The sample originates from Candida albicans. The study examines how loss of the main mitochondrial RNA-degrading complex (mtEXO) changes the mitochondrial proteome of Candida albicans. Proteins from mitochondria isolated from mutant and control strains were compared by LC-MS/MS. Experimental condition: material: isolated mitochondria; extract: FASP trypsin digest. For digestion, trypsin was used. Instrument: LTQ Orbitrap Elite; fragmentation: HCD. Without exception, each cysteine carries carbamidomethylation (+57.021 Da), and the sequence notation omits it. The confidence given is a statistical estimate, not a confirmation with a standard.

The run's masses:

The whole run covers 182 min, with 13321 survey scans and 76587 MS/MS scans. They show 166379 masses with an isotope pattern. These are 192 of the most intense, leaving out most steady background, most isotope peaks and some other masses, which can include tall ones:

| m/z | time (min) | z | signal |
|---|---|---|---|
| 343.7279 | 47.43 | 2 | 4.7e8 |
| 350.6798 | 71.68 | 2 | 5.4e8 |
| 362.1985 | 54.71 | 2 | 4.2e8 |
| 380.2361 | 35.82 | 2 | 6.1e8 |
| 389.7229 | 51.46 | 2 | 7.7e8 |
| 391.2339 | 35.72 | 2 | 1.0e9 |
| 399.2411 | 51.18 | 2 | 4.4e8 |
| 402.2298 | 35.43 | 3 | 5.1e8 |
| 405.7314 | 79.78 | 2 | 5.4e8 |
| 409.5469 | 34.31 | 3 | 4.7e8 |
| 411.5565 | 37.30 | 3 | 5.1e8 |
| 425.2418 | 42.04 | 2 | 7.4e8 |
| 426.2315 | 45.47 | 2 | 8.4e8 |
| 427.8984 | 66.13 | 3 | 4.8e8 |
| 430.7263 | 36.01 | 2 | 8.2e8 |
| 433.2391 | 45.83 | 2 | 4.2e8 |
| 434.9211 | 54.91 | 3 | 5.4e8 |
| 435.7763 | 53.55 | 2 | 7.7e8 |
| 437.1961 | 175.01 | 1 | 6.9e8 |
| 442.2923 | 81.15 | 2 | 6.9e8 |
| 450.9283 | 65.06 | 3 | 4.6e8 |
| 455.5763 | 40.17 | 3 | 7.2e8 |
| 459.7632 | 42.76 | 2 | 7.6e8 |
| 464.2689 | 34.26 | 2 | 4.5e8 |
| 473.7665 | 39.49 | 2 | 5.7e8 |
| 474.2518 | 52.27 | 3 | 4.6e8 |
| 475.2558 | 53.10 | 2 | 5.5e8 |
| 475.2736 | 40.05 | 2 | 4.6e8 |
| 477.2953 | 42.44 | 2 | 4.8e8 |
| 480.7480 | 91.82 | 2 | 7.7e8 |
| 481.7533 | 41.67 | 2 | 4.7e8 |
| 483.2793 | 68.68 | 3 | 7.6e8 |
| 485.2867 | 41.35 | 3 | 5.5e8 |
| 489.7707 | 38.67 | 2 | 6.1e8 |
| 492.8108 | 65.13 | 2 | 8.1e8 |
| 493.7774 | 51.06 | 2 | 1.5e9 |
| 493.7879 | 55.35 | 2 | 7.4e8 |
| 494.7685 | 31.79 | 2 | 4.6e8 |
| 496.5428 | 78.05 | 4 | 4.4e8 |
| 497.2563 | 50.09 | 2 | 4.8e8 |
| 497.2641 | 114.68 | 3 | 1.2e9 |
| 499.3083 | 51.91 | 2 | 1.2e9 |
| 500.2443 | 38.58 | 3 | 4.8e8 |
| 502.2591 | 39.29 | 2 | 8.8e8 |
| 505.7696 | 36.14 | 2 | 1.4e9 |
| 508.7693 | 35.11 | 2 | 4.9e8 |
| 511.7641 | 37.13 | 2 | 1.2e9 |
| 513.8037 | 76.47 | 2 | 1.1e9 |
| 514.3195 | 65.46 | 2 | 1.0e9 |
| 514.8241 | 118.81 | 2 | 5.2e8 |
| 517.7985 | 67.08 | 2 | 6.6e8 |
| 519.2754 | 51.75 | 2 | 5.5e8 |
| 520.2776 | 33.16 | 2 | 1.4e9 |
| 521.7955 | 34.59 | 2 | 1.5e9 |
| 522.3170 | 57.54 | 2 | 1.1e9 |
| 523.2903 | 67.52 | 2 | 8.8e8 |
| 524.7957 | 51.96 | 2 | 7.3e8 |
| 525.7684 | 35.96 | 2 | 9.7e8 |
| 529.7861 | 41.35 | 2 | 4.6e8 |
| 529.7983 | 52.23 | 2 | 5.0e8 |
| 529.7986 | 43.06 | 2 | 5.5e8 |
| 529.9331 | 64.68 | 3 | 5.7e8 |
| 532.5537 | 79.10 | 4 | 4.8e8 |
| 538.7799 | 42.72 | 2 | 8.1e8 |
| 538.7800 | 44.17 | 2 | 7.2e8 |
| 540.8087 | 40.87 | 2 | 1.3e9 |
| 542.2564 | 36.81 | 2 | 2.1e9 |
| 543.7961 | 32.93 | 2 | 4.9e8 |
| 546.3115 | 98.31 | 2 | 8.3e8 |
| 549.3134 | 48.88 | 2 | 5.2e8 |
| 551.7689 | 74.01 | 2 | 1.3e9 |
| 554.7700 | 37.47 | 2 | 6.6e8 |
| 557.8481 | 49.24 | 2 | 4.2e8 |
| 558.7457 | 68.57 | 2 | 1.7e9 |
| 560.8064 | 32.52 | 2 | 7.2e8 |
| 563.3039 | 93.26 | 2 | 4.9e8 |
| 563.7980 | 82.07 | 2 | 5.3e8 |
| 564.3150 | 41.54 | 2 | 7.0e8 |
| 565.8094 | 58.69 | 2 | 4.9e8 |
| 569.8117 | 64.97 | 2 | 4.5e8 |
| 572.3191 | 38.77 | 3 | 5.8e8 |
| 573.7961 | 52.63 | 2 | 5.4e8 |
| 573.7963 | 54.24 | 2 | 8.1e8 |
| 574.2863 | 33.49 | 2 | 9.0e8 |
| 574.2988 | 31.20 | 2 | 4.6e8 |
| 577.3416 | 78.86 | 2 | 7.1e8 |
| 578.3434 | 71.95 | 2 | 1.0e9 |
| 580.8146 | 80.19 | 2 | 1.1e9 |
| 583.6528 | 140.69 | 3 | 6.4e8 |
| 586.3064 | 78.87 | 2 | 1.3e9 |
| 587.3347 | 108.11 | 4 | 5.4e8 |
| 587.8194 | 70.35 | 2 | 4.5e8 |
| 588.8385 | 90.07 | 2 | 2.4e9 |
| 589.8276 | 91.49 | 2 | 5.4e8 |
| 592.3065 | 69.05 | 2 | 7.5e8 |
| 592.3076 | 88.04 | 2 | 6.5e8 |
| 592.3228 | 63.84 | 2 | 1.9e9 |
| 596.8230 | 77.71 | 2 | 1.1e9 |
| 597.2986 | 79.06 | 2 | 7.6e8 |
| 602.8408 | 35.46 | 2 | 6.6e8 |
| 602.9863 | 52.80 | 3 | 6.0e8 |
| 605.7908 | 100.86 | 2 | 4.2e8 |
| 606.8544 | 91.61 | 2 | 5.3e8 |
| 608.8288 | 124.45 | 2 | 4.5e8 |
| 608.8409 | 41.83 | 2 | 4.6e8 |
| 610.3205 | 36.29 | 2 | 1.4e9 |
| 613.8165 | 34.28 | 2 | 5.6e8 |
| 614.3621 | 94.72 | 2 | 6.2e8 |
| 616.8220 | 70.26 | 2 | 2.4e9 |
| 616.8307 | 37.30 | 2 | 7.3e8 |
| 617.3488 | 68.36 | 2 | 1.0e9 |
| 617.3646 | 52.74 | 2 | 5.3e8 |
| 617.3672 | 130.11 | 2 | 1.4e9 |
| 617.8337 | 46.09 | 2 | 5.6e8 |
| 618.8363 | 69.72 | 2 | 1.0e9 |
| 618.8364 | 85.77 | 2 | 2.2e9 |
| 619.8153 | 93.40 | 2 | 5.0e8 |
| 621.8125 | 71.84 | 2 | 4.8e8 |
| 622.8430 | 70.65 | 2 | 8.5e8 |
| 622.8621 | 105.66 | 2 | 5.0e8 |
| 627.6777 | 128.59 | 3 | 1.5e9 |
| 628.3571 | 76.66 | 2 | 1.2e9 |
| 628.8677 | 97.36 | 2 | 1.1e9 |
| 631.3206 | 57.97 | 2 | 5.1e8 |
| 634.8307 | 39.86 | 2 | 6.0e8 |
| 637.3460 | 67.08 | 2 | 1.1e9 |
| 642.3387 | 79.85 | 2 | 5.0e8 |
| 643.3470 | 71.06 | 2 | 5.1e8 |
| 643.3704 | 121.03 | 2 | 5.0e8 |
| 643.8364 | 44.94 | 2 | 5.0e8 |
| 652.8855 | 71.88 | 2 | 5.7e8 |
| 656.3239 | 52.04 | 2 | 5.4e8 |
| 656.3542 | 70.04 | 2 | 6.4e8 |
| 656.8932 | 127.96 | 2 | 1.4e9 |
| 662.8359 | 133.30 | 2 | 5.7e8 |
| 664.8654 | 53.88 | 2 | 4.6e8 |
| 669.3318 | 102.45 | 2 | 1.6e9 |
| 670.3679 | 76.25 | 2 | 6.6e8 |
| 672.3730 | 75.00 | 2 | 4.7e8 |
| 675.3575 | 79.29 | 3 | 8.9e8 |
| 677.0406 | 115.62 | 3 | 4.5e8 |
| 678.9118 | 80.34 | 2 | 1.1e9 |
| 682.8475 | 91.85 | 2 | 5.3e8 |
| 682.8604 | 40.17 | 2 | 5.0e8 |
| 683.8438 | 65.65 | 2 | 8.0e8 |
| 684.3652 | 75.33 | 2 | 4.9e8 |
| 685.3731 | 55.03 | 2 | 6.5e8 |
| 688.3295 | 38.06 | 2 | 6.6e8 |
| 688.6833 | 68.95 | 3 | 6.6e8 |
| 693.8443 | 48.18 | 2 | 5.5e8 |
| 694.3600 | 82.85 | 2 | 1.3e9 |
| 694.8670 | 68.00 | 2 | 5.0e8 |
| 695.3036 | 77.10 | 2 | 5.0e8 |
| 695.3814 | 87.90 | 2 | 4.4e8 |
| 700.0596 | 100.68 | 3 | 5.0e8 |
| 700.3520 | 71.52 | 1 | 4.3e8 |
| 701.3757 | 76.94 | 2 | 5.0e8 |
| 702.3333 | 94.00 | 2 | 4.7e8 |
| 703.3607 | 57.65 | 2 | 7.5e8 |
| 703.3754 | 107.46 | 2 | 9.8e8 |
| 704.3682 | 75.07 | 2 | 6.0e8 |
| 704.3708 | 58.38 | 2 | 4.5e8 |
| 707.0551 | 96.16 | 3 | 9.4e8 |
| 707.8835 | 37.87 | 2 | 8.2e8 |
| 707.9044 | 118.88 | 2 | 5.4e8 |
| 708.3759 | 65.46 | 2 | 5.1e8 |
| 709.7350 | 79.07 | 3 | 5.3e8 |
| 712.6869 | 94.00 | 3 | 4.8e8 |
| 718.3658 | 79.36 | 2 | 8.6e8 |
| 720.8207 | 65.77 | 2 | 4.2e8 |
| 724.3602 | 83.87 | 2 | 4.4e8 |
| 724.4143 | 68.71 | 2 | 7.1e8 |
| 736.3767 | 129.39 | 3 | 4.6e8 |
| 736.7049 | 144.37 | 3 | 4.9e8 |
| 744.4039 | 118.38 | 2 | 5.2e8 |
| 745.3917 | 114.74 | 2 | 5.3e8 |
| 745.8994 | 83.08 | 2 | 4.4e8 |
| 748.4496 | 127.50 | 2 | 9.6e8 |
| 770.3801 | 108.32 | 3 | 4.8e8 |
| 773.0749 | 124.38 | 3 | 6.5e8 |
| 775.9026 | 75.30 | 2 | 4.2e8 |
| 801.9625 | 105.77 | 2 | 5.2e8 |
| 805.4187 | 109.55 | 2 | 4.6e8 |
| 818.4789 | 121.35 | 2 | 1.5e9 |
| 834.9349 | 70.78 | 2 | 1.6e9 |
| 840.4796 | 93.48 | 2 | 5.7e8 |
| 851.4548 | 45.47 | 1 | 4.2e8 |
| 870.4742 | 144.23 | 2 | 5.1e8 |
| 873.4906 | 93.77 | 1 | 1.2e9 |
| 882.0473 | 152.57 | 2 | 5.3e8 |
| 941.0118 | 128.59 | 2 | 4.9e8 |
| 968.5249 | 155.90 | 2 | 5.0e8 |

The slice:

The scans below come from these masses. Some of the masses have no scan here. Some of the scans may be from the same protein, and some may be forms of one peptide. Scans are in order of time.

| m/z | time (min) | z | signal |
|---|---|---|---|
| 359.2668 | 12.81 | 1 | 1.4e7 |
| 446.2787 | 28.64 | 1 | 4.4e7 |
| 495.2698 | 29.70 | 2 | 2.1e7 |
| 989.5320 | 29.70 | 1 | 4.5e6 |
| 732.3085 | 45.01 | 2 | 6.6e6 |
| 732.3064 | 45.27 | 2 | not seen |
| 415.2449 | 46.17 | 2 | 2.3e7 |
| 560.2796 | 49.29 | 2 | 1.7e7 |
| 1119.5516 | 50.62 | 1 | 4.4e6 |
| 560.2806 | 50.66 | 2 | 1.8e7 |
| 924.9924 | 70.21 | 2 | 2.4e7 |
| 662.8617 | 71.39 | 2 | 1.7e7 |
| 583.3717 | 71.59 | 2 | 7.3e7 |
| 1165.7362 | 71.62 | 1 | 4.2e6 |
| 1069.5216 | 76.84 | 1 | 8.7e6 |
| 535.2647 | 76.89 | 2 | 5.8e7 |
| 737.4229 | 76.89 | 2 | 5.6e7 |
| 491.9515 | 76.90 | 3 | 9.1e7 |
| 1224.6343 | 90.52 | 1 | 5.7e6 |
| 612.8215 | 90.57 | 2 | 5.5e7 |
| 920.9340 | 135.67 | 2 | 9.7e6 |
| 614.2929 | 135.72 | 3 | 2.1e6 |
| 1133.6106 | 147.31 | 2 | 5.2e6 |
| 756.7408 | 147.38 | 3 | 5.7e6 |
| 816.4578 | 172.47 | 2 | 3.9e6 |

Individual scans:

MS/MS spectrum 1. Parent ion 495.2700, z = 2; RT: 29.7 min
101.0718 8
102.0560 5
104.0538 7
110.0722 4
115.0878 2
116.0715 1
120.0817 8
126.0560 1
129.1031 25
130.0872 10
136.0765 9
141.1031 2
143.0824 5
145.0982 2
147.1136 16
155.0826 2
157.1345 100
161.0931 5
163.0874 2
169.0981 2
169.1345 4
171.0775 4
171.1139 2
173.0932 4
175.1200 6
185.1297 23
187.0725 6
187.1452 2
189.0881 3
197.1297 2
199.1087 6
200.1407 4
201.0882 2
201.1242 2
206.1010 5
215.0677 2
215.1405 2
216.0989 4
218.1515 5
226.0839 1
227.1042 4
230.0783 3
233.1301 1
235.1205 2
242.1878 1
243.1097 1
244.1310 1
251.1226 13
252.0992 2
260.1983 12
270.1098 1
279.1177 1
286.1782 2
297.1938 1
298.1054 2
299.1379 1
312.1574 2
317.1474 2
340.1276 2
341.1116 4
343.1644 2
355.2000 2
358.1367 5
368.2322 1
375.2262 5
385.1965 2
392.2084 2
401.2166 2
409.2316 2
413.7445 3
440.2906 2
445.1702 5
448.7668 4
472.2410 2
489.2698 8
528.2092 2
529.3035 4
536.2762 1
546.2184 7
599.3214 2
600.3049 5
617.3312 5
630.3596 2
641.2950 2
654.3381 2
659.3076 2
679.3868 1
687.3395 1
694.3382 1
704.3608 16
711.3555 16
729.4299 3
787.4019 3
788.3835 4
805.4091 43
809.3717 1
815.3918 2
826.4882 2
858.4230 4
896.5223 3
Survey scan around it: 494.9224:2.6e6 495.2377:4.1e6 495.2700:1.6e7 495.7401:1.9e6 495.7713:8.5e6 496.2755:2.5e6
Best candidate: AITSQNDLK (secure, 99%)
Peak labels: 157.1345 a(2) | 805.4091 y(7) | 129.1031 y(1)-H2O | 185.1297 b(2) | 147.1136 y(1) | 704.3608 y(6) | 260.1983 y(2) | 130.0872 y(1)-NH3 | 101.0718 imm Q | 489.2698 y(4) | 445.1702 int(SQND) | 617.3312 y(5) | 358.1367 int(QND) | 161.0931 int(TS-CO) | 600.3049 y(5)-NH3 | 375.2262 y(3) | 171.0775 int(TS-H2O) | 216.0989 int(SQ) | 788.3835 y(7)-NH3 | 230.0783 int(ND) | 189.0881 int(TS) | 787.4019 y(7)-H2O | 197.1297 int(IT-H2O) | 215.1405 int(IT) | 343.1644 int(NDL) | 286.1782 b(3) | 472.2410 y(4)-NH3 | 599.3214 y(5)-H2O | 317.1474 int(TSQ) | 355.2000 b(4)-H2O | 187.1452 int(IT-CO) | 242.1878 y(2)-H2O | 687.3395 y(6)-NH3 | 299.1379 int(TSQ-H2O) | 243.1097 int(QN)

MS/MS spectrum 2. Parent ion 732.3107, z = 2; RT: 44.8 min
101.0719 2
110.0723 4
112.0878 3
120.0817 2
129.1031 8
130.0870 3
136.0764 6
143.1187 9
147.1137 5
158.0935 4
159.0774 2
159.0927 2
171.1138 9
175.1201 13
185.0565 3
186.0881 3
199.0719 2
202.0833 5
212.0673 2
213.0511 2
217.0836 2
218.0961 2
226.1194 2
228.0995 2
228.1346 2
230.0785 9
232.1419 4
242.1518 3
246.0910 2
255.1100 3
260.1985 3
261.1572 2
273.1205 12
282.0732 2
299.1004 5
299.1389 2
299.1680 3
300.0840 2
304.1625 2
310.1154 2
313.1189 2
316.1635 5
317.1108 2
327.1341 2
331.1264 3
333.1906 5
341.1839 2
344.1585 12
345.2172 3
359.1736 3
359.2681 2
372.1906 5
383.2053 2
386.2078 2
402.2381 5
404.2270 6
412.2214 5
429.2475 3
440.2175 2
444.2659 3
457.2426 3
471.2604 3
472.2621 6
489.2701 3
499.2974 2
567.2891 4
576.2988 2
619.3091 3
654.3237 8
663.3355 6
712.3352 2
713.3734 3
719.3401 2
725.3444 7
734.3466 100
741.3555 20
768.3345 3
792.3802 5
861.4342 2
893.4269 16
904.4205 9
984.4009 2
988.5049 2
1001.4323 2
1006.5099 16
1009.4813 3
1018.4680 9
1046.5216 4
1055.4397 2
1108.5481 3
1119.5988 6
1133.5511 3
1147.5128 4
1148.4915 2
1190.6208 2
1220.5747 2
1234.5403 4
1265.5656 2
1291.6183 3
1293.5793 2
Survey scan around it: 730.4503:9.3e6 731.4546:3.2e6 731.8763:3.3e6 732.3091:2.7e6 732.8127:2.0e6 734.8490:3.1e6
Best candidate: DNSENYSSYATGR (secure, 99%)
Peak labels: 741.3555 y(7) | 175.1201 y(1) | 904.4205 y(8) | 230.0785 b(2) | 1018.4680 y(9) | 654.3237 y(6) | 136.0764 imm Y | 404.2270 y(4) | 299.1004 b(3)-H2O | 202.0833 a(2) | 333.1906 y(3) | 316.1635 y(3)-NH3 | 567.2891 y(5) | 1234.5403 y(11) | 158.0935 y(1)-NH3 | 1147.5128 y(10) | 232.1419 y(2) | 331.1264 int(NSE) | 112.0878 imm R-NH3 | 212.0673 b(2)-H2O | 213.0511 b(2)-NH3 | 317.1108 b(3) | 300.0840 b(3)-NH3 | 1001.4323 y(9)-NH3

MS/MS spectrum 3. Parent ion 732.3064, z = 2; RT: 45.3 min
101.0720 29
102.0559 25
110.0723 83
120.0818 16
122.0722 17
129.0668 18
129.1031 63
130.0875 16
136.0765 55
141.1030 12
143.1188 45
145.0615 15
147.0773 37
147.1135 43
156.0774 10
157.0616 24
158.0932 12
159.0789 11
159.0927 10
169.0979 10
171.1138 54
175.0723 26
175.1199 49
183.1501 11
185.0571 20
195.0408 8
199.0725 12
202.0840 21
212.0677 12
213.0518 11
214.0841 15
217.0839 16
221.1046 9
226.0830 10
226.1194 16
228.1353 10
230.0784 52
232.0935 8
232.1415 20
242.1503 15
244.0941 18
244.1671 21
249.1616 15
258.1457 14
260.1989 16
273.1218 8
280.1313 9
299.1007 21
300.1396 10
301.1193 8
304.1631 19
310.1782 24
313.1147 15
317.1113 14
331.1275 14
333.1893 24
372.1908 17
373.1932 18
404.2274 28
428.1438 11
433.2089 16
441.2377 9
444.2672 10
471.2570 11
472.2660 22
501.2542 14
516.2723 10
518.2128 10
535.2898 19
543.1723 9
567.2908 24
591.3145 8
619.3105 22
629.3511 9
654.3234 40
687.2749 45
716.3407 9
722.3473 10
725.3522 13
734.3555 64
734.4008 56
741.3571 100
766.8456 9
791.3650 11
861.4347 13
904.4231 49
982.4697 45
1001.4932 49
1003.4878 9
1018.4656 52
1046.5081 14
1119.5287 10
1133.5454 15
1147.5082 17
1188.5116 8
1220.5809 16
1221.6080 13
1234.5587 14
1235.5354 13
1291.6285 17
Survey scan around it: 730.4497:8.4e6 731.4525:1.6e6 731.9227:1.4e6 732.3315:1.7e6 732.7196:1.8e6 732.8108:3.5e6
The same precursor as scan 2. The peaks in common include scan 2's y(3), y(4), y(5), y(6), y(7), y(8), y(9) and y(10).
Best candidate: DNSENYSSYATGR (secure, 99%)
Peak labels: 741.3571 y(7) | 136.0765 imm Y | 1018.4656 y(9) | 230.0784 b(2) | 175.1199 y(1) | 904.4231 y(8) | 654.3234 y(6) | 404.2274 y(4) | 102.0559 imm E | 333.1893 y(3) | 567.2908 y(5) | 299.1007 b(3)-H2O | 202.0840 a(2) | 232.1415 y(2) | 1147.5082 y(10) | 313.1147 int(NSE-H2O) | 317.1113 b(3) | 331.1275 int(NSE) | 158.0932 y(1)-NH3 | 212.0677 b(2)-H2O | 428.1438 b(4)-H2O | 213.0518 b(2)-NH3 | 543.1723 b(5)-NH3

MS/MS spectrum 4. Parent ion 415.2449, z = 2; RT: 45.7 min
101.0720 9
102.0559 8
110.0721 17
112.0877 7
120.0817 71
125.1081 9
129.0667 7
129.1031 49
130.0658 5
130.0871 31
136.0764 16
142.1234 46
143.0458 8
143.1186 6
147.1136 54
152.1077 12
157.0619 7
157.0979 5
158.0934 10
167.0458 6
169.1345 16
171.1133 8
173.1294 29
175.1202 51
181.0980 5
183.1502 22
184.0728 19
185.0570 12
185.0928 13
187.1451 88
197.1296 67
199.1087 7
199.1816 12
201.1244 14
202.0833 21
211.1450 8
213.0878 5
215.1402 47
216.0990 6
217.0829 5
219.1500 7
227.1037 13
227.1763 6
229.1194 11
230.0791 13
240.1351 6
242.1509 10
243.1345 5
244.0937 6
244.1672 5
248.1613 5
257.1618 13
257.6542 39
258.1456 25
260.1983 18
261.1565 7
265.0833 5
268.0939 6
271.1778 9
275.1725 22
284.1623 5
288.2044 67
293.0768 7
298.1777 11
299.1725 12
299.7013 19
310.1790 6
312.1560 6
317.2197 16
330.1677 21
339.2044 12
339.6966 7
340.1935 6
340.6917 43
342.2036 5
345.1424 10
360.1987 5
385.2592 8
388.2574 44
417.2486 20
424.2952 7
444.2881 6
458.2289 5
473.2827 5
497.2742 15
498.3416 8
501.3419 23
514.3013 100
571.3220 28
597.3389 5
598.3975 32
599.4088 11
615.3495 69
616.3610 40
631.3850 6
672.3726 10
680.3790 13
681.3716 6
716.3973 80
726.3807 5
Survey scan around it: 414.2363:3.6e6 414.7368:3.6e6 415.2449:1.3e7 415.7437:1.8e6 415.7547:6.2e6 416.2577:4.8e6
Best candidate: ITTPELR (secure, 99%)
Peak labels: 514.3013 y(4) | 187.1451 a(2) | 716.3973 y(6) | 615.3495 y(5) | 288.2044 y(2) | 197.1296 b(2)-H2O | 175.1202 y(1) | 215.1402 b(2) | 257.6542 y(4)^2+ | 417.2486 y(3) | 497.2742 y(4)-NH3 | 299.1725 y(5)-H2O^2+ | 298.1777 b(3)-H2O | 158.0934 y(1)-NH3 | 271.1778 y(2)-NH3 | 102.0559 imm E | 112.0877 imm R-NH3 | 597.3389 y(5)-H2O
Another precursor seems to contribute: NDPIAGLK/2 at m/z 414.24, with 147.1136 y(1) | 230.0791 b(2) | 260.1983 y(2) | 317.2197 y(3) | 388.2574 y(4) | 501.3419 y(5) | 598.3975 y(6)

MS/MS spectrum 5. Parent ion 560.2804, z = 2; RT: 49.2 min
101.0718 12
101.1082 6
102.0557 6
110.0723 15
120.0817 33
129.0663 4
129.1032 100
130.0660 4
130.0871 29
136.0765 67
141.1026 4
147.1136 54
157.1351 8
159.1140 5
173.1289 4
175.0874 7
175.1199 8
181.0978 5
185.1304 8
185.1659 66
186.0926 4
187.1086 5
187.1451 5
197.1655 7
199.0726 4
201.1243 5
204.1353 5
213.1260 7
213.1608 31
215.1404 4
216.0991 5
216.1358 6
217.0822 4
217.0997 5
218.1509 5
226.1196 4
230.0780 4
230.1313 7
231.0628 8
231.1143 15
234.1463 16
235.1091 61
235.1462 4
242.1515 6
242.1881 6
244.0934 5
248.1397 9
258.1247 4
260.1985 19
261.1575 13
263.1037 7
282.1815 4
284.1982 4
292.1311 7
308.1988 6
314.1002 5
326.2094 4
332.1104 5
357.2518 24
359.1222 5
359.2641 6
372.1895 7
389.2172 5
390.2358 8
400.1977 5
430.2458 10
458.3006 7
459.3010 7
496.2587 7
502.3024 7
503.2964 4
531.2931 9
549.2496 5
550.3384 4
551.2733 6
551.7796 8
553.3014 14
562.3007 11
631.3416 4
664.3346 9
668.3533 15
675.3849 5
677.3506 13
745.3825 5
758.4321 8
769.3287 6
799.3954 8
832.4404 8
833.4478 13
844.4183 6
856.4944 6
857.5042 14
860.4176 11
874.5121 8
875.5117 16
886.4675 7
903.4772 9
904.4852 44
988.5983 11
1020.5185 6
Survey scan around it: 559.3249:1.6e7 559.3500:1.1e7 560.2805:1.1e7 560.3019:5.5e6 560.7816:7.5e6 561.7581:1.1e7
Best candidate: QFYQYGVSK (secure, 98%)
Peak labels: 129.1032 y(1)-H2O | 136.0765 imm Y | 147.1136 y(1) | 120.0817 imm F | 130.0871 y(1)-NH3 | 234.1463 y(2) | 553.3014 y(5) | 101.0718 a(1) | 248.1397 a(2) | 664.3346 y(6)-NH3 | 390.2358 y(4) | 551.7796 prec-H2O^2+ 13C | 844.4183 y(7) | 216.1358 y(2)-H2O | 551.2733 prec-H2O^2+ | 101.1082 imm K | 769.3287 b(6)-H2O | 187.1086 y(4)-NH3^2+ | 549.2496 b(4)-H2O | 258.1247 b(2)-H2O

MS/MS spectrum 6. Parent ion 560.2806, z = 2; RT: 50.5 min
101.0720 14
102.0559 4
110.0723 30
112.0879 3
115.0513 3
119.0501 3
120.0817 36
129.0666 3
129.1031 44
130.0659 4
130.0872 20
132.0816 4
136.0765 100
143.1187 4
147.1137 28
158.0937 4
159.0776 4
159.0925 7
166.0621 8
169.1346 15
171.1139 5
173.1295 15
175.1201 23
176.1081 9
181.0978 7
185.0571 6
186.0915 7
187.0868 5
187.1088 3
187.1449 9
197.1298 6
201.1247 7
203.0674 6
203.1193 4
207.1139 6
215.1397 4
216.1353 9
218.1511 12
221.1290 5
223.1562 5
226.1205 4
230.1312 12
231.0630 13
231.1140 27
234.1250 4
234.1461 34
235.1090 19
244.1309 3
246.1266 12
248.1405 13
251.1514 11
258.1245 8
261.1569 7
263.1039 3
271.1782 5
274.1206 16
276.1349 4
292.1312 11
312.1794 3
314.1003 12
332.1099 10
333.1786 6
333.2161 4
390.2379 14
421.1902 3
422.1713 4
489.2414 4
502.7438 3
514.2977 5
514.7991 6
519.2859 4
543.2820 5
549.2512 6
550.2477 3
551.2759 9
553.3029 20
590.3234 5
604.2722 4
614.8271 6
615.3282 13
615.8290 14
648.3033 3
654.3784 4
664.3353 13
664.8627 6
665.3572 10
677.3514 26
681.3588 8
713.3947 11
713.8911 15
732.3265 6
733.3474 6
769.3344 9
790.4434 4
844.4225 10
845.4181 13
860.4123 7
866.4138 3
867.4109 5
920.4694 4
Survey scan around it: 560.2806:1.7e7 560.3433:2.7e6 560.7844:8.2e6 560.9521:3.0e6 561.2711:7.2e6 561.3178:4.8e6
Same precursor as scan 5. Shared peaks include scan 5's y(1), y(2), y(4), y(5) and y(7).
Best candidate: QFYQYGVSK (secure, 99%)
Peak labels: 136.0765 imm Y | 129.1031 y(1)-H2O | 120.0817 imm F | 234.1461 y(2) | 147.1137 y(1) | 130.0872 y(1)-NH3 | 553.3029 y(5) | 390.2379 y(4) | 101.0720 a(1) | 664.3353 y(6)-NH3 | 248.1405 a(2) | 844.4225 y(7) | 769.3344 b(6)-H2O | 551.2759 prec-H2O^2+ | 216.1353 y(2)-H2O | 681.3588 y(6) | 258.1245 b(2)-H2O | 549.2512 b(4)-H2O | 226.1205 int(GVS-H2O) | 276.1349 b(2) | 422.1713 b(3)-NH3 | 333.2161 y(3) | 187.1088 y(4)-NH3^2+ | 244.1309 int(GVS) | 421.1902 b(3)-H2O

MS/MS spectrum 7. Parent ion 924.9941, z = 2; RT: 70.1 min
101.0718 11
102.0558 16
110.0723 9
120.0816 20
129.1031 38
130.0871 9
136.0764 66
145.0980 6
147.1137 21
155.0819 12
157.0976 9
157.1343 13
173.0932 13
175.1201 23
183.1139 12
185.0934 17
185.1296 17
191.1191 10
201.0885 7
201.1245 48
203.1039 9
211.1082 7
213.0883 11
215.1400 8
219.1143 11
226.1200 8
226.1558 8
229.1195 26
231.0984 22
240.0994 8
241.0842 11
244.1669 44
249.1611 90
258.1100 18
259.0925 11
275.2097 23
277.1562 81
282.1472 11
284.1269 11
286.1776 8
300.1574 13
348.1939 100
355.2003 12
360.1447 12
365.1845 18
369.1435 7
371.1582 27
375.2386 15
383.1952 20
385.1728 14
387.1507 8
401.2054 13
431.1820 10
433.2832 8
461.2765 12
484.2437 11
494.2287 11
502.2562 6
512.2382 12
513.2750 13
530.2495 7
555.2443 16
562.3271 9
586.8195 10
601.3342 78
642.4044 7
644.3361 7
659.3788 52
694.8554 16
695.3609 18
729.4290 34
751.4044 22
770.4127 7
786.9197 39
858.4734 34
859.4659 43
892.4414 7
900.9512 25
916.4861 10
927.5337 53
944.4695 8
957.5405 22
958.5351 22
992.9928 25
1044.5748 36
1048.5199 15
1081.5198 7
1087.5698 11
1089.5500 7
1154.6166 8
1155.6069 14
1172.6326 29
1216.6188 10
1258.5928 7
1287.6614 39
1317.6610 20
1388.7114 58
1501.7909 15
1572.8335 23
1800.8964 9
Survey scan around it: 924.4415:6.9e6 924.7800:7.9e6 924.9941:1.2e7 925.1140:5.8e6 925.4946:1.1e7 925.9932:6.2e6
Best candidate: YIALTDQSVEKPESLR (secure, 99%)
Peak labels: 348.1939 b(3) | 249.1611 a(2) | 277.1562 b(2) | 601.3342 y(5) | 136.0764 imm Y | 1388.7114 y(12) | 201.1245 int(SL) | 786.9197 y(14)^2+ | 1287.6614 y(11) | 1044.5748 y(9) | 729.4290 y(6) | 858.4734 y(7) | 1172.6326 y(10) | 175.1201 y(1) | 1572.8335 y(14) | 751.4044 y(13)^2+ | 957.5405 y(8) | 695.3609 y(12)^2+ 13C | 185.1296 int(IA) | 102.0558 imm E | 694.8554 y(12)^2+ | 1501.7909 y(13) | 375.2386 y(3) | 1155.6069 y(10)-NH3 | 157.1343 int(IA-CO) | 461.2765 b(4) | 183.1139 int(SL-H2O) | 355.2003 int(EKP) | 101.0718 imm Q | 484.2437 int(EKPE) | 916.4861 prec-NH3^2+ | 586.8195 y(10)^2+ | 562.3271 b(5) | 226.1558 int(KP) | 286.1776 int(ALT) | 215.1400 int(LT) | 1154.6166 y(10)-H2O | 433.2832 a(4) | 892.4414 b(8) | 644.3361 y(11)^2+
Another precursor seems to contribute: EVATEEQPSPSADITEEVAEPTADKK/3 at m/z 924.45, with 147.1137 y(1) | 229.1195 b(2) | 275.2097 y(2) | 300.1574 b(3) | 401.2054 b(4) | 530.2495 b(5) | 659.3788 y(6) | 1087.5698 y(10) | 1216.6188 y(11) | 1317.6610 y(12) | 1800.8964 y(17)

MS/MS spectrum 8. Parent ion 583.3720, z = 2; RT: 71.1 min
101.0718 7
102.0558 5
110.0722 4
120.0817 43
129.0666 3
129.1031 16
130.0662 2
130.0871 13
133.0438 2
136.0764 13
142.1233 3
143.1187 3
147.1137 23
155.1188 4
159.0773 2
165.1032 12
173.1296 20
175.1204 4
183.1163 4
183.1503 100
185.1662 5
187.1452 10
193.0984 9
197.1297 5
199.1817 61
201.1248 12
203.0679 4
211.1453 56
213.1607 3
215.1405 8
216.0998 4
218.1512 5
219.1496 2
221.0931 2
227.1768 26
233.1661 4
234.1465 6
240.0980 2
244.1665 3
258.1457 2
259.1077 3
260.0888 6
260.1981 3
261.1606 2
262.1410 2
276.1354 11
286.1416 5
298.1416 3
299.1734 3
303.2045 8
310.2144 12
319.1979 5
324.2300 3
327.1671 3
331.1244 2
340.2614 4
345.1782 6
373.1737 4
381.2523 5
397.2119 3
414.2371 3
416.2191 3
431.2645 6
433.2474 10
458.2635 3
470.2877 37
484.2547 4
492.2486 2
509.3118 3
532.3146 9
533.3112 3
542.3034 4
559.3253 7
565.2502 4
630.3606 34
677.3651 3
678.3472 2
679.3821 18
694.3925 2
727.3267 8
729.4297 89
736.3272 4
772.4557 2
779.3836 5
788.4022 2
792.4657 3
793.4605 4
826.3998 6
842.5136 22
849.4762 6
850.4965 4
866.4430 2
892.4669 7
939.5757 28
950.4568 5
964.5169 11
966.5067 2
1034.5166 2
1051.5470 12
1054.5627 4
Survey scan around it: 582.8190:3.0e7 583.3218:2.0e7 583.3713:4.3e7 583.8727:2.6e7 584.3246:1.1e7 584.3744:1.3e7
Best candidate: LLPIVAQQGVK (secure, 99%)
Peak labels: 729.4297 y(7) | 199.1817 a(2) | 470.2877 y(9)^2+ | 630.3606 y(6) | 939.5757 y(9) | 227.1768 b(2) | 147.1137 y(1) | 842.5136 y(8) | 129.1031 y(1)-H2O | 130.0871 y(1)-NH3 | 310.2144 int(PIV) | 303.2045 y(3) | 101.0718 imm Q | 559.3253 y(5) | 431.2645 y(4) | 381.2523 int(PIVA) | 414.2371 y(4)-NH3 | 509.3118 int(PIVAQ) | 324.2300 b(3) | 299.1734 int(VAQ)
Another precursor seems to contribute: LSDGLFVNTAK/2 at m/z 582.82, with 201.1248 b(2) | 218.1512 y(2) | 319.1979 y(3) | 373.1737 b(4) | 532.3146 y(5) | 679.3821 y(6) | 792.4657 y(7) | 964.5169 y(9) | 1051.5470 y(10)

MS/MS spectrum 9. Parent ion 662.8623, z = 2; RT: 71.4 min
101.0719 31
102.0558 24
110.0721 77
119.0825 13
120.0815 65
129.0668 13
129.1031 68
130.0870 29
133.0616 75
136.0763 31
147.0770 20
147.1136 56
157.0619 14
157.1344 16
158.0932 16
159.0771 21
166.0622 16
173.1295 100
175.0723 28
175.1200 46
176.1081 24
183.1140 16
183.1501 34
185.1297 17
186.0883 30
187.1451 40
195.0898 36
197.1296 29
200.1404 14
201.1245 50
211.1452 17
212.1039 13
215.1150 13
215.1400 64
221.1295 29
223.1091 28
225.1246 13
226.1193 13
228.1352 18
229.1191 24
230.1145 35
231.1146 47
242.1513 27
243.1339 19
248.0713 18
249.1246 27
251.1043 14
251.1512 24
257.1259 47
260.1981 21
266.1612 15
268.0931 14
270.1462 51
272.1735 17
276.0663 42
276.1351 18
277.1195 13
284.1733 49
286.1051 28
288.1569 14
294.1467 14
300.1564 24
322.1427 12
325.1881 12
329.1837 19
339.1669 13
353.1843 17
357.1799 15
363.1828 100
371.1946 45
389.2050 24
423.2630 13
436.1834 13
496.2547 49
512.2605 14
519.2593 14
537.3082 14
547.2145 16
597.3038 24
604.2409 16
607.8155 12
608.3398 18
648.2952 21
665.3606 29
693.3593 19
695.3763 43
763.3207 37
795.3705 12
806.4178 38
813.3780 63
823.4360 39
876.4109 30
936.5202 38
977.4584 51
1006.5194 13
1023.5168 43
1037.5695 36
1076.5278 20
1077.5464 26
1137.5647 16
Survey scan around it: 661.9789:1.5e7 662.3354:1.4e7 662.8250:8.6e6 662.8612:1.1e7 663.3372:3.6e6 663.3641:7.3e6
Best candidate: SSLTLQSANYIK (secure, 99%)
Peak labels: 129.1031 y(1)-H2O | 147.1136 y(1) | 270.1462 b(3)-H2O | 371.1946 b(4)-H2O | 695.3763 y(6) | 823.4360 y(7) | 936.5202 y(8) | 1037.5695 y(9) | 101.0719 imm Q | 136.0763 imm Y | 130.0870 y(1)-NH3 | 175.0723 b(2) | 389.2050 b(4) | 260.1981 y(2) | 147.0770 a(2) | 608.3398 y(5) | 537.3082 y(4) | 157.0619 b(2)-H2O | 288.1569 b(3) | 423.2630 y(3)
Another precursor seems to contribute: DCTQVEINPLSETPDHK/3 at m/z 661.64, with 276.0663 b(2) | 284.1733 y(2) | 496.2547 y(4) | 597.3038 y(5) | 604.2409 b(5) | 813.3780 y(7) | 1023.5168 y(9) | 1137.5647 y(10)

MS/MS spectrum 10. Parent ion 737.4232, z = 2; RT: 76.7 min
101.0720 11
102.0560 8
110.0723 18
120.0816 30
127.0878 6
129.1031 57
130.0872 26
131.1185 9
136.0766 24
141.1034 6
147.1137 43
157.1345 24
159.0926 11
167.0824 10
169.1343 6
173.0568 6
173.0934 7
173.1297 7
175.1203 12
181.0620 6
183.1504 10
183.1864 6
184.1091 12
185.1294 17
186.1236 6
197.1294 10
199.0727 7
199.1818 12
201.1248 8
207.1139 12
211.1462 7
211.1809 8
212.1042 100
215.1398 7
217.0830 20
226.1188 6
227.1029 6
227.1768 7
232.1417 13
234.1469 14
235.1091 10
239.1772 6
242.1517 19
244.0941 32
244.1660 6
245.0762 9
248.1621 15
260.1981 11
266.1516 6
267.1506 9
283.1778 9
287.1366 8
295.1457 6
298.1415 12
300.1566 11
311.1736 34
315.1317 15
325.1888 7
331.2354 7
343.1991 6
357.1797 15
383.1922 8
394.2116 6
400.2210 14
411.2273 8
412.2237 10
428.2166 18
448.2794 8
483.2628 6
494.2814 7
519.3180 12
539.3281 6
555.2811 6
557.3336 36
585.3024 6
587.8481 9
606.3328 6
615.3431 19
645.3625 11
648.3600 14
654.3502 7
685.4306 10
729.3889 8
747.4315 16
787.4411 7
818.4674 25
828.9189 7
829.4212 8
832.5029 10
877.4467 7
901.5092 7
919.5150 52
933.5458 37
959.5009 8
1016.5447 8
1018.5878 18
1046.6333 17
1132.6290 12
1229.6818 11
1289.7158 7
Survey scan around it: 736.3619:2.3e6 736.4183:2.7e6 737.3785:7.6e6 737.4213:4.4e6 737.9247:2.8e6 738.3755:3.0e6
Best candidate: LADGAITFKPEALK (secure, 99%)
Peak labels: 129.1031 y(1)-H2O | 147.1137 y(1) | 933.5458 y(8) | 557.3336 y(5) | 244.0941 int(ADG) | 120.0816 imm F | 130.0872 y(1)-NH3 | 157.1345 a(2) | 242.1517 int(GAI) | 428.2166 b(5) | 1046.6333 y(9) | 185.1294 b(2) | 357.1797 b(4) | 315.1317 int(ADGA) | 400.2210 a(5) | 298.1415 int(PEA) | 300.1566 b(3) | 260.1981 y(2) | 645.3625 y(12)^2+ | 685.4306 y(6) | 832.5029 y(7) | 587.8481 y(11)^2+ | 102.0560 imm E | 411.2273 int(PEAL) | 331.2354 y(3) | 1289.7158 y(12) | 343.1991 int(GAIT)
Another precursor seems to contribute: DEPNVTAVEATVTK/2 at m/z 737.38, with 245.0762 b(2) | 248.1621 y(2) | 448.2794 y(4) | 519.3180 y(5) | 648.3600 y(6) | 747.4315 y(7) | 818.4674 y(8) | 919.5150 y(9) | 1018.5878 y(10) | 1132.6290 y(11) | 1229.6818 y(12)

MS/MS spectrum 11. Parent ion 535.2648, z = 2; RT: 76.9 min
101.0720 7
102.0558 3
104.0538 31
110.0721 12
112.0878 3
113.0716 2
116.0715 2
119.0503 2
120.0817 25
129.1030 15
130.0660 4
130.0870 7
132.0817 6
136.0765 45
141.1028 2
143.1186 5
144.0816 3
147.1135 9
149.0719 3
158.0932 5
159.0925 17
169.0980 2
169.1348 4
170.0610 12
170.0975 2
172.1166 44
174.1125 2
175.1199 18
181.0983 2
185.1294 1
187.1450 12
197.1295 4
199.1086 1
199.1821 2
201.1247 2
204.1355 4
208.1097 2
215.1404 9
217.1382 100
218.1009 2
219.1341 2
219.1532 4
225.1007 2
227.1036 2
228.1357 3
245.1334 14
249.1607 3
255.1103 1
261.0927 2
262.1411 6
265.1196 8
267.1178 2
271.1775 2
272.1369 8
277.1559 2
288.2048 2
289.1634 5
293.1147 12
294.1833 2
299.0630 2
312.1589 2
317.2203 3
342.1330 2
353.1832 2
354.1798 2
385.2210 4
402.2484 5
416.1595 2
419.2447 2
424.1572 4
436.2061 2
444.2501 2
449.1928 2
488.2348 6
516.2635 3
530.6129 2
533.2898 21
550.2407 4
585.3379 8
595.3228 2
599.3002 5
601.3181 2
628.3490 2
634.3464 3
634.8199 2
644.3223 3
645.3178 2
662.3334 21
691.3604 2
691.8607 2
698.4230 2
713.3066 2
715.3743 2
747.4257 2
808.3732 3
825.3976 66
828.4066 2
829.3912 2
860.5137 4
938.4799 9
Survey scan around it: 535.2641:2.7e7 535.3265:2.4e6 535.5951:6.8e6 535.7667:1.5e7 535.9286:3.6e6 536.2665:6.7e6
Best candidate: MIYEMLNR (secure, 99%)
Peak labels: 217.1382 a(2) | 825.3976 y(6) | 136.0765 imm Y | 104.0538 imm M | 662.3334 y(5) | 533.2898 y(4) | 175.1199 y(1) | 245.1334 b(2) | 293.1147 int(YE) | 938.4799 y(7) | 272.1369 y(2)-NH3 | 265.1196 int(YE-CO) | 402.2484 y(3) | 289.1634 y(2) | 158.0932 y(1)-NH3 | 385.2210 y(3)-NH3 | 424.1572 int(YEM) | 808.3732 y(6)-NH3 | 102.0558 imm E | 249.1607 int(IY-CO) | 112.0878 imm R-NH3 | 228.1357 int(LN) | 644.3223 y(5)-H2O | 516.2635 y(4)-NH3 | 261.0927 int(EM) | 277.1559 int(IY)

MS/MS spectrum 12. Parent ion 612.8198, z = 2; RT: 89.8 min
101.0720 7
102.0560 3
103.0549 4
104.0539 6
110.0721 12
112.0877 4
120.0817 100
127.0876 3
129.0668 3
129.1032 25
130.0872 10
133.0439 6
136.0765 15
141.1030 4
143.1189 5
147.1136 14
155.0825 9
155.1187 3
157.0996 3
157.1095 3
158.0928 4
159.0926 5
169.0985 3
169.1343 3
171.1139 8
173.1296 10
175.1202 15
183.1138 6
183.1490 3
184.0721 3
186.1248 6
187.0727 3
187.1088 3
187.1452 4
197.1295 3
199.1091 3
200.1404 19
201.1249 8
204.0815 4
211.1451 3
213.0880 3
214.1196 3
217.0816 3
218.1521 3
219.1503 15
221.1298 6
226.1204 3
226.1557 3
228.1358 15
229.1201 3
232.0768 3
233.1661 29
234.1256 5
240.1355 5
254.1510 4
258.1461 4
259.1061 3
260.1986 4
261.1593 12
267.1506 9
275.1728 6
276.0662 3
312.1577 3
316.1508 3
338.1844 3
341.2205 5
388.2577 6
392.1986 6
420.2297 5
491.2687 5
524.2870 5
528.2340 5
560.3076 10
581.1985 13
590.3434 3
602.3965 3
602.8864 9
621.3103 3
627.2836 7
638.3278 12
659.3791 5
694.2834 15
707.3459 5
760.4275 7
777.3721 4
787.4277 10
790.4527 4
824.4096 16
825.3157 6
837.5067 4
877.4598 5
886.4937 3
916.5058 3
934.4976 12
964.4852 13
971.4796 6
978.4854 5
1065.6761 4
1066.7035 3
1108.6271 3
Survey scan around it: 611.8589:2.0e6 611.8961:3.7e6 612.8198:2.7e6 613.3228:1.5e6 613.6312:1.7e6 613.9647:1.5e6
Best candidate: FLSGISEVMNK (secure, 99%)
Peak labels: 120.0817 imm F | 233.1661 a(2) | 129.1032 y(1)-H2O | 147.1136 y(1) | 964.4852 b(9) | 261.1593 b(2) | 130.0872 y(1)-NH3 | 104.0539 imm M | 392.1986 y(3) | 707.3459 y(6) | 240.1355 int(LSG-H2O) | 877.4598 y(8) | 491.2687 y(4) | 258.1461 int(LSG) | 316.1508 int(SEV) | 102.0560 imm E

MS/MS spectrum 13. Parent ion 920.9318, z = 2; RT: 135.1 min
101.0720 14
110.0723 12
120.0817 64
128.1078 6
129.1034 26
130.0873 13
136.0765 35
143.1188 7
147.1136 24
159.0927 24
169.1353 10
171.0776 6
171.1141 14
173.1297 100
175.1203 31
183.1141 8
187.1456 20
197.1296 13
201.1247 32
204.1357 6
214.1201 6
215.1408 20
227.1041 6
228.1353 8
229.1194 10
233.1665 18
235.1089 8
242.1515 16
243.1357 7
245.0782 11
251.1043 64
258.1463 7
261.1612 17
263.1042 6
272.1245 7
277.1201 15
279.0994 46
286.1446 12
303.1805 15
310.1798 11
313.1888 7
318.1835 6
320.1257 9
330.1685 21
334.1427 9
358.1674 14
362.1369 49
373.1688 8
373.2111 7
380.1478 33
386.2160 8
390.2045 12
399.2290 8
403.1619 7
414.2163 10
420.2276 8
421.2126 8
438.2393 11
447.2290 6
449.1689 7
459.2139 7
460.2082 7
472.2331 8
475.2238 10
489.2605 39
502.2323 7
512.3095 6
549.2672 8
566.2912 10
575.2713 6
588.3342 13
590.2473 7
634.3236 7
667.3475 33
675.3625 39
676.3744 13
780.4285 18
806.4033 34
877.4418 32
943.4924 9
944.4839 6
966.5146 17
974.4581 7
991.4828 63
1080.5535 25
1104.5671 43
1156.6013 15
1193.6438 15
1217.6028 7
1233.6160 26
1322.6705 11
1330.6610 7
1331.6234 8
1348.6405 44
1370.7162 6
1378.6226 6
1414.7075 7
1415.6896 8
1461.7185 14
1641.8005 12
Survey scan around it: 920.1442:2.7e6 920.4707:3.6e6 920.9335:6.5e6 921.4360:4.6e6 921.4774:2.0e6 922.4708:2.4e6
Best candidate: DYTLDELNAMSVWQR (secure, 99%)
Peak labels: 251.1043 a(2) | 991.4828 y(8) | 362.1369 b(3)-H2O | 279.0994 b(2) | 1348.6405 y(11) | 1104.5671 y(9) | 489.2605 y(3) | 675.3625 y(5) | 136.0765 imm Y | 806.4033 y(6) | 380.1478 b(3) | 877.4418 y(7) | 175.1203 y(1) | 1233.6160 y(10) | 159.0927 imm W | 330.1685 int(TLD) | 187.1456 int(TL-CO) | 215.1408 int(TL) | 303.1805 y(2) | 101.0720 imm Q | 1461.7185 y(12) | 588.3342 y(4) | 197.1296 int(TL-H2O) | 245.0782 int(DE) | 414.2163 int(VWQ) | 475.2238 b(4)-H2O | 229.1194 int(LD) | 472.2331 y(3)-NH3 | 228.1353 int(LN) | 1331.6234 y(11)-NH3 | 590.2473 b(5)-H2O | 243.1357 int(EL) | 459.2139 int(TLDE) | 974.4581 y(8)-NH3
Another precursor seems to contribute: TVGDFELNWITQQYK/2 at m/z 921.46, with 147.1136 y(1) | 201.1247 b(2) | 258.1463 b(3) | 310.1798 y(2) | 438.2393 y(3) | 667.3475 y(5) | 780.4285 y(6) | 966.5146 y(7) | 1080.5535 y(8) | 1193.6438 y(9) | 1641.8005 y(13)

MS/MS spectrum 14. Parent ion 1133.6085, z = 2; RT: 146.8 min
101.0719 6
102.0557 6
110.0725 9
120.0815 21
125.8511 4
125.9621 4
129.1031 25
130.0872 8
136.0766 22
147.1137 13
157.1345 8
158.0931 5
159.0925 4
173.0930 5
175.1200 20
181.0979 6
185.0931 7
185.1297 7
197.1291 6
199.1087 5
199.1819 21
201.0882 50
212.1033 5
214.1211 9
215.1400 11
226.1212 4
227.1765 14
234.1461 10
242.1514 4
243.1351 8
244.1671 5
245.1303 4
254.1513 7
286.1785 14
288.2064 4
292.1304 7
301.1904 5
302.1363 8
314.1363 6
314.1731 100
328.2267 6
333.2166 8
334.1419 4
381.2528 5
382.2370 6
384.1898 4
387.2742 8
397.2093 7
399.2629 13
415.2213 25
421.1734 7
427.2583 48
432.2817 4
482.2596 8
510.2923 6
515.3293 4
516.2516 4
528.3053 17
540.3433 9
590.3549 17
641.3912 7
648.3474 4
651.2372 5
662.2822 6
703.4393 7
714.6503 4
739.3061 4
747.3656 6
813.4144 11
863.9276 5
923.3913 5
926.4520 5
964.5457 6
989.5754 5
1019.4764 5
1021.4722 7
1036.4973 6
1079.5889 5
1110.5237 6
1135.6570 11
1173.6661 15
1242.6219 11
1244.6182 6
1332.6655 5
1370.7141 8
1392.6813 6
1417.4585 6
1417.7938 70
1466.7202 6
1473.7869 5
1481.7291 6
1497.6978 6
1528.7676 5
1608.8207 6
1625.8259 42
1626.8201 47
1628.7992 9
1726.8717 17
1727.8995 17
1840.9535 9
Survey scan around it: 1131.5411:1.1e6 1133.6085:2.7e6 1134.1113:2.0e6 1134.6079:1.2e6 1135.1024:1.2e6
Best candidate: AEIIITPSAQYDNFISAVVSK (secure, 99%)
Peak labels: 314.1731 b(3) | 201.0882 b(2) | 427.2583 b(4) | 1626.8201 y(15) 13C | 1625.8259 y(15) | 129.1031 y(1)-H2O | 136.0766 imm Y | 120.0815 imm F | 199.1819 int(II-CO) | 1726.8717 y(16) | 590.3549 y(6) | 286.1785 a(3) | 227.1765 int(II) | 399.2629 a(4) | 147.1137 y(1) | 813.4144 y(15)^2+ | 215.1400 int(IT) | 234.1461 y(2) | 540.3433 b(5) | 243.1351 int(EI) | 333.2166 y(3) | 130.0872 y(1)-NH3 | 1370.7141 y(12) | 703.4393 y(7) | 641.3912 b(6) | 185.0931 int(PS) | 292.1304 int(QY) | 662.2822 int(PSAQYD) | 328.2267 int(IIT) | 181.0979 int(TP-H2O) | 964.5457 y(9) | 101.0719 imm Q | 197.1291 int(IT-H2O) | 102.0557 imm E | 1528.7676 y(14) | 1079.5889 y(10) | 199.1087 int(TP) | 173.0930 a(2) | 432.2817 y(4) | 384.1898 int(PSAQ)
Another precursor seems to contribute: ALDSTYSIPFPSPITYGAVIR/2 at m/z 1134.61, with 175.1200 y(1) | 185.1297 b(2) | 288.2064 y(2) | 387.2742 y(3) | 515.3293 y(5) | 1173.6661 y(11) | 1417.7938 y(13)

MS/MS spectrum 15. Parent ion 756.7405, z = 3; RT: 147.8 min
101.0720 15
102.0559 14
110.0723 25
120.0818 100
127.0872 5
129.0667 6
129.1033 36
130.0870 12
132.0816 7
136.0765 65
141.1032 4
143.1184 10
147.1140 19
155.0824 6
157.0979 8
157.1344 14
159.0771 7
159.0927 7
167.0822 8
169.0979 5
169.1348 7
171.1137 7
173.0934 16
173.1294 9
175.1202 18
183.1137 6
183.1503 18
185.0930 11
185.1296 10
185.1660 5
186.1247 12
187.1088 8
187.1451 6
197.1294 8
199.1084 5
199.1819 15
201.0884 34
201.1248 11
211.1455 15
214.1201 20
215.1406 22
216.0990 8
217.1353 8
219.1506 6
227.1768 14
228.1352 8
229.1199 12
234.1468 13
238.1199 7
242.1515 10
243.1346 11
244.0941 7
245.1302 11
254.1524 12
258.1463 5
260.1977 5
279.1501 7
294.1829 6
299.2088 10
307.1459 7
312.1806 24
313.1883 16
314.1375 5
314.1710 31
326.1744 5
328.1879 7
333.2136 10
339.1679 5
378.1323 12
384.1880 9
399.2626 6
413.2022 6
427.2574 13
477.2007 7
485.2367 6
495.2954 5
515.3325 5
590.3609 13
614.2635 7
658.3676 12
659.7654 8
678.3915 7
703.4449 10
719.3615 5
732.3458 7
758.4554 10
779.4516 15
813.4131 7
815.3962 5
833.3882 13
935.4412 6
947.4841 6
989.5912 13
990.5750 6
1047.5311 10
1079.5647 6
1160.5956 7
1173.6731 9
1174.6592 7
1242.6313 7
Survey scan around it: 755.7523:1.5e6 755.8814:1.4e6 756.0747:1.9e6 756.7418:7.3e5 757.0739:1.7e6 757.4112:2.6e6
Best candidate: AEIIITPSAQYDNFISAVVSK selected as M+2 (secure, 98%)
Peak labels: 120.0818 imm F | 136.0765 imm Y | 129.1033 y(1)-H2O | 201.0884 b(2) | 314.1710 b(3) | 147.1140 y(1) | 173.0934 a(2) | 101.0720 imm Q | 102.0559 imm E | 427.2574 b(4) | 234.1468 y(2) | 590.3609 y(6) | 130.0870 y(1)-NH3 | 333.2136 y(3) | 703.4449 y(7) | 384.1880 int(PSAQ) | 813.4131 y(15)^2+ | 1242.6313 y(11) | 399.2626 a(4) | 1079.5647 y(10) | 258.1463 int(SAV)

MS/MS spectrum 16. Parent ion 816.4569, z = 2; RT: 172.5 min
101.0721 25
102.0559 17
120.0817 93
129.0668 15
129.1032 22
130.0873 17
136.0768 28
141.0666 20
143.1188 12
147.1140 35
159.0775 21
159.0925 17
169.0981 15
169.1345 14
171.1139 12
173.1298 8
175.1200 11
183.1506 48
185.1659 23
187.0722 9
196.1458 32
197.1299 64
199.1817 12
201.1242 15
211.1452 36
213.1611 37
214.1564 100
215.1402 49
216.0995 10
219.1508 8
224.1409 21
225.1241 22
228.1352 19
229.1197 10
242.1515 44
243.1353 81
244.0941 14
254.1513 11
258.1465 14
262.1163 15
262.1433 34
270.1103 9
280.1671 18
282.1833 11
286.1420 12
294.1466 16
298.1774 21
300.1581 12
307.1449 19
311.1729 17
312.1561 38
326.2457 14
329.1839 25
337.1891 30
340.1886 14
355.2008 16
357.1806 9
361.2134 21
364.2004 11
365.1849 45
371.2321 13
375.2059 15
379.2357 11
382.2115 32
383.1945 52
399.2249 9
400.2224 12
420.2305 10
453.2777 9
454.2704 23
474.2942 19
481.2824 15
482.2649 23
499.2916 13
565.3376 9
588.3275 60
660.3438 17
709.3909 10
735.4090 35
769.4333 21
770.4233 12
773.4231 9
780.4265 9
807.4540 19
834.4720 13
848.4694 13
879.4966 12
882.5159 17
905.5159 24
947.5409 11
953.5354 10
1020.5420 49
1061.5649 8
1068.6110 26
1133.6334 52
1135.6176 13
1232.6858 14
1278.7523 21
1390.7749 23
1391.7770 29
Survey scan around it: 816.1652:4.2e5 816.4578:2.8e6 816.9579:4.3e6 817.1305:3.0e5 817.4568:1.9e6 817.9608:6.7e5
Best candidate: QLSAVLDAVFNLVDK (secure, 99%)
Peak labels: 214.1564 a(2) | 120.0817 imm F | 383.1945 b(4)-NH3 | 1133.6334 y(10) | 1020.5420 y(9) | 242.1515 b(2) | 312.1561 b(3)-NH3 | 213.1611 int(VL) | 147.1140 y(1) | 735.4090 y(6) | 262.1433 y(2) | 382.2115 b(4)-H2O | 1391.7770 y(13) 13C | 101.0721 a(1) | 329.1839 b(3) | 905.5159 y(8) | 482.2649 b(5)-NH3 | 1390.7749 y(13) | 185.1659 int(VL-CO) | 225.1241 b(2)-NH3 | 129.1032 y(1)-H2O | 159.0775 int(SA) | 361.2134 y(3) | 224.1409 b(2)-H2O | 141.0666 int(SA-H2O) | 807.4540 prec-H2O^2+ | 228.1352 int(NL) | 474.2942 y(4) | 130.0873 y(1)-NH3 | 311.1729 b(3)-H2O | 481.2824 b(5)-H2O | 201.1242 int(LS) | 375.2059 int(FNL) | 258.1465 int(SAV) | 1232.6858 y(11) | 371.2321 int(LSAV) | 499.2916 b(5) | 834.4720 y(7) | 286.1420 int(DAV) | 879.4966 b(9)-H2O | 400.2224 b(4) | 171.1139 int(AV) | 143.1188 int(AV-CO) | 300.1581 int(LDA) | 709.3909 b(7)-H2O | 229.1197 int(LD) | 780.4265 b(8)-H2O | 187.0722 int(DA) | 399.2249 int(AVLD) | 173.1298 int(LS-CO)

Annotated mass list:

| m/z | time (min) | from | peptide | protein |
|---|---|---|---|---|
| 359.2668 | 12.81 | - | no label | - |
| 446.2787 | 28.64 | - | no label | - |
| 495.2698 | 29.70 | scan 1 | AITSQNDLK | DUF1682 family protein (A0A1D8PHU4) |
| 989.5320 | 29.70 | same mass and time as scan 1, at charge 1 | AITSQNDLK | DUF1682 family protein (A0A1D8PHU4) |
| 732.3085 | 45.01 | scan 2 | DNSENYSSYATGR | DUF1682 family protein (A0A1D8PHU4) |
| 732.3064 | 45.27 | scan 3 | DNSENYSSYATGR | DUF1682 family protein (A0A1D8PHU4) |
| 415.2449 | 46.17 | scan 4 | ITTPELR | DUF1682 family protein (A0A1D8PHU4) |
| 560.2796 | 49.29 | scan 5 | QFYQYGVSK | DUF1682 family protein (A0A1D8PHU4) |
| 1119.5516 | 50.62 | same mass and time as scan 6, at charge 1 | QFYQYGVSK | DUF1682 family protein (A0A1D8PHU4) |
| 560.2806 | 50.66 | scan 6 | QFYQYGVSK | DUF1682 family protein (A0A1D8PHU4) |
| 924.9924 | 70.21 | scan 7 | YIALTDQSVEKPESLR | DUF1682 family protein (A0A1D8PHU4) |
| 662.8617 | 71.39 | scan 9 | SSLTLQSANYIK | DUF1682 family protein (A0A1D8PHU4) |
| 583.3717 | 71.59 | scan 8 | LLPIVAQQGVK | DUF1682 family protein (A0A1D8PHU4) |
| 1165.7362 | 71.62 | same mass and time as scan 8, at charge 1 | LLPIVAQQGVK | DUF1682 family protein (A0A1D8PHU4) |
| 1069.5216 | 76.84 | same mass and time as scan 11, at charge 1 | MIYEMLNR | DUF1682 family protein (A0A1D8PHU4) |
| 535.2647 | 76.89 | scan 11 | MIYEMLNR | DUF1682 family protein (A0A1D8PHU4) |
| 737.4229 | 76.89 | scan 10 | LADGAITFKPEALK | DUF1682 family protein (A0A1D8PHU4) |
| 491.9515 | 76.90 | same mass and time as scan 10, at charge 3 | LADGAITFKPEALK | DUF1682 family protein (A0A1D8PHU4) |
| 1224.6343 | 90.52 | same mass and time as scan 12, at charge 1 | FLSGISEVMNK | DUF1682 family protein (A0A1D8PHU4) |
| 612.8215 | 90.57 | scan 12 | FLSGISEVMNK | DUF1682 family protein (A0A1D8PHU4) |
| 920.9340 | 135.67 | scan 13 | DYTLDELNAMSVWQR | DUF1682 family protein (A0A1D8PHU4) |
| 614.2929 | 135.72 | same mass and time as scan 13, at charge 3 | DYTLDELNAMSVWQR | DUF1682 family protein (A0A1D8PHU4) |
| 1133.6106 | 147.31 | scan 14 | AEIIITPSAQYDNFISAVVSK | DUF1682 family protein (A0A1D8PHU4) |
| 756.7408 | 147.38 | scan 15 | AEIIITPSAQYDNFISAVVSK selected as M+2 | DUF1682 family protein (A0A1D8PHU4) |
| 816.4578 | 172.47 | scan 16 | QLSAVLDAVFNLVDK | DUF1682 family protein (A0A1D8PHU4) |

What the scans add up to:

- Scans 1, 2, 3, 4, 5, 6, 7, 8, 9, 10, 11, 12, 13, 14, 15 and 16: 13 peptides of DUF1682 family protein (CAALFM_C207010WA, A0A1D8PHU4). These scans cover residues 1-34, 71-90, 97-109, 150-170, 211-245 and 259-296 of its 367 residues.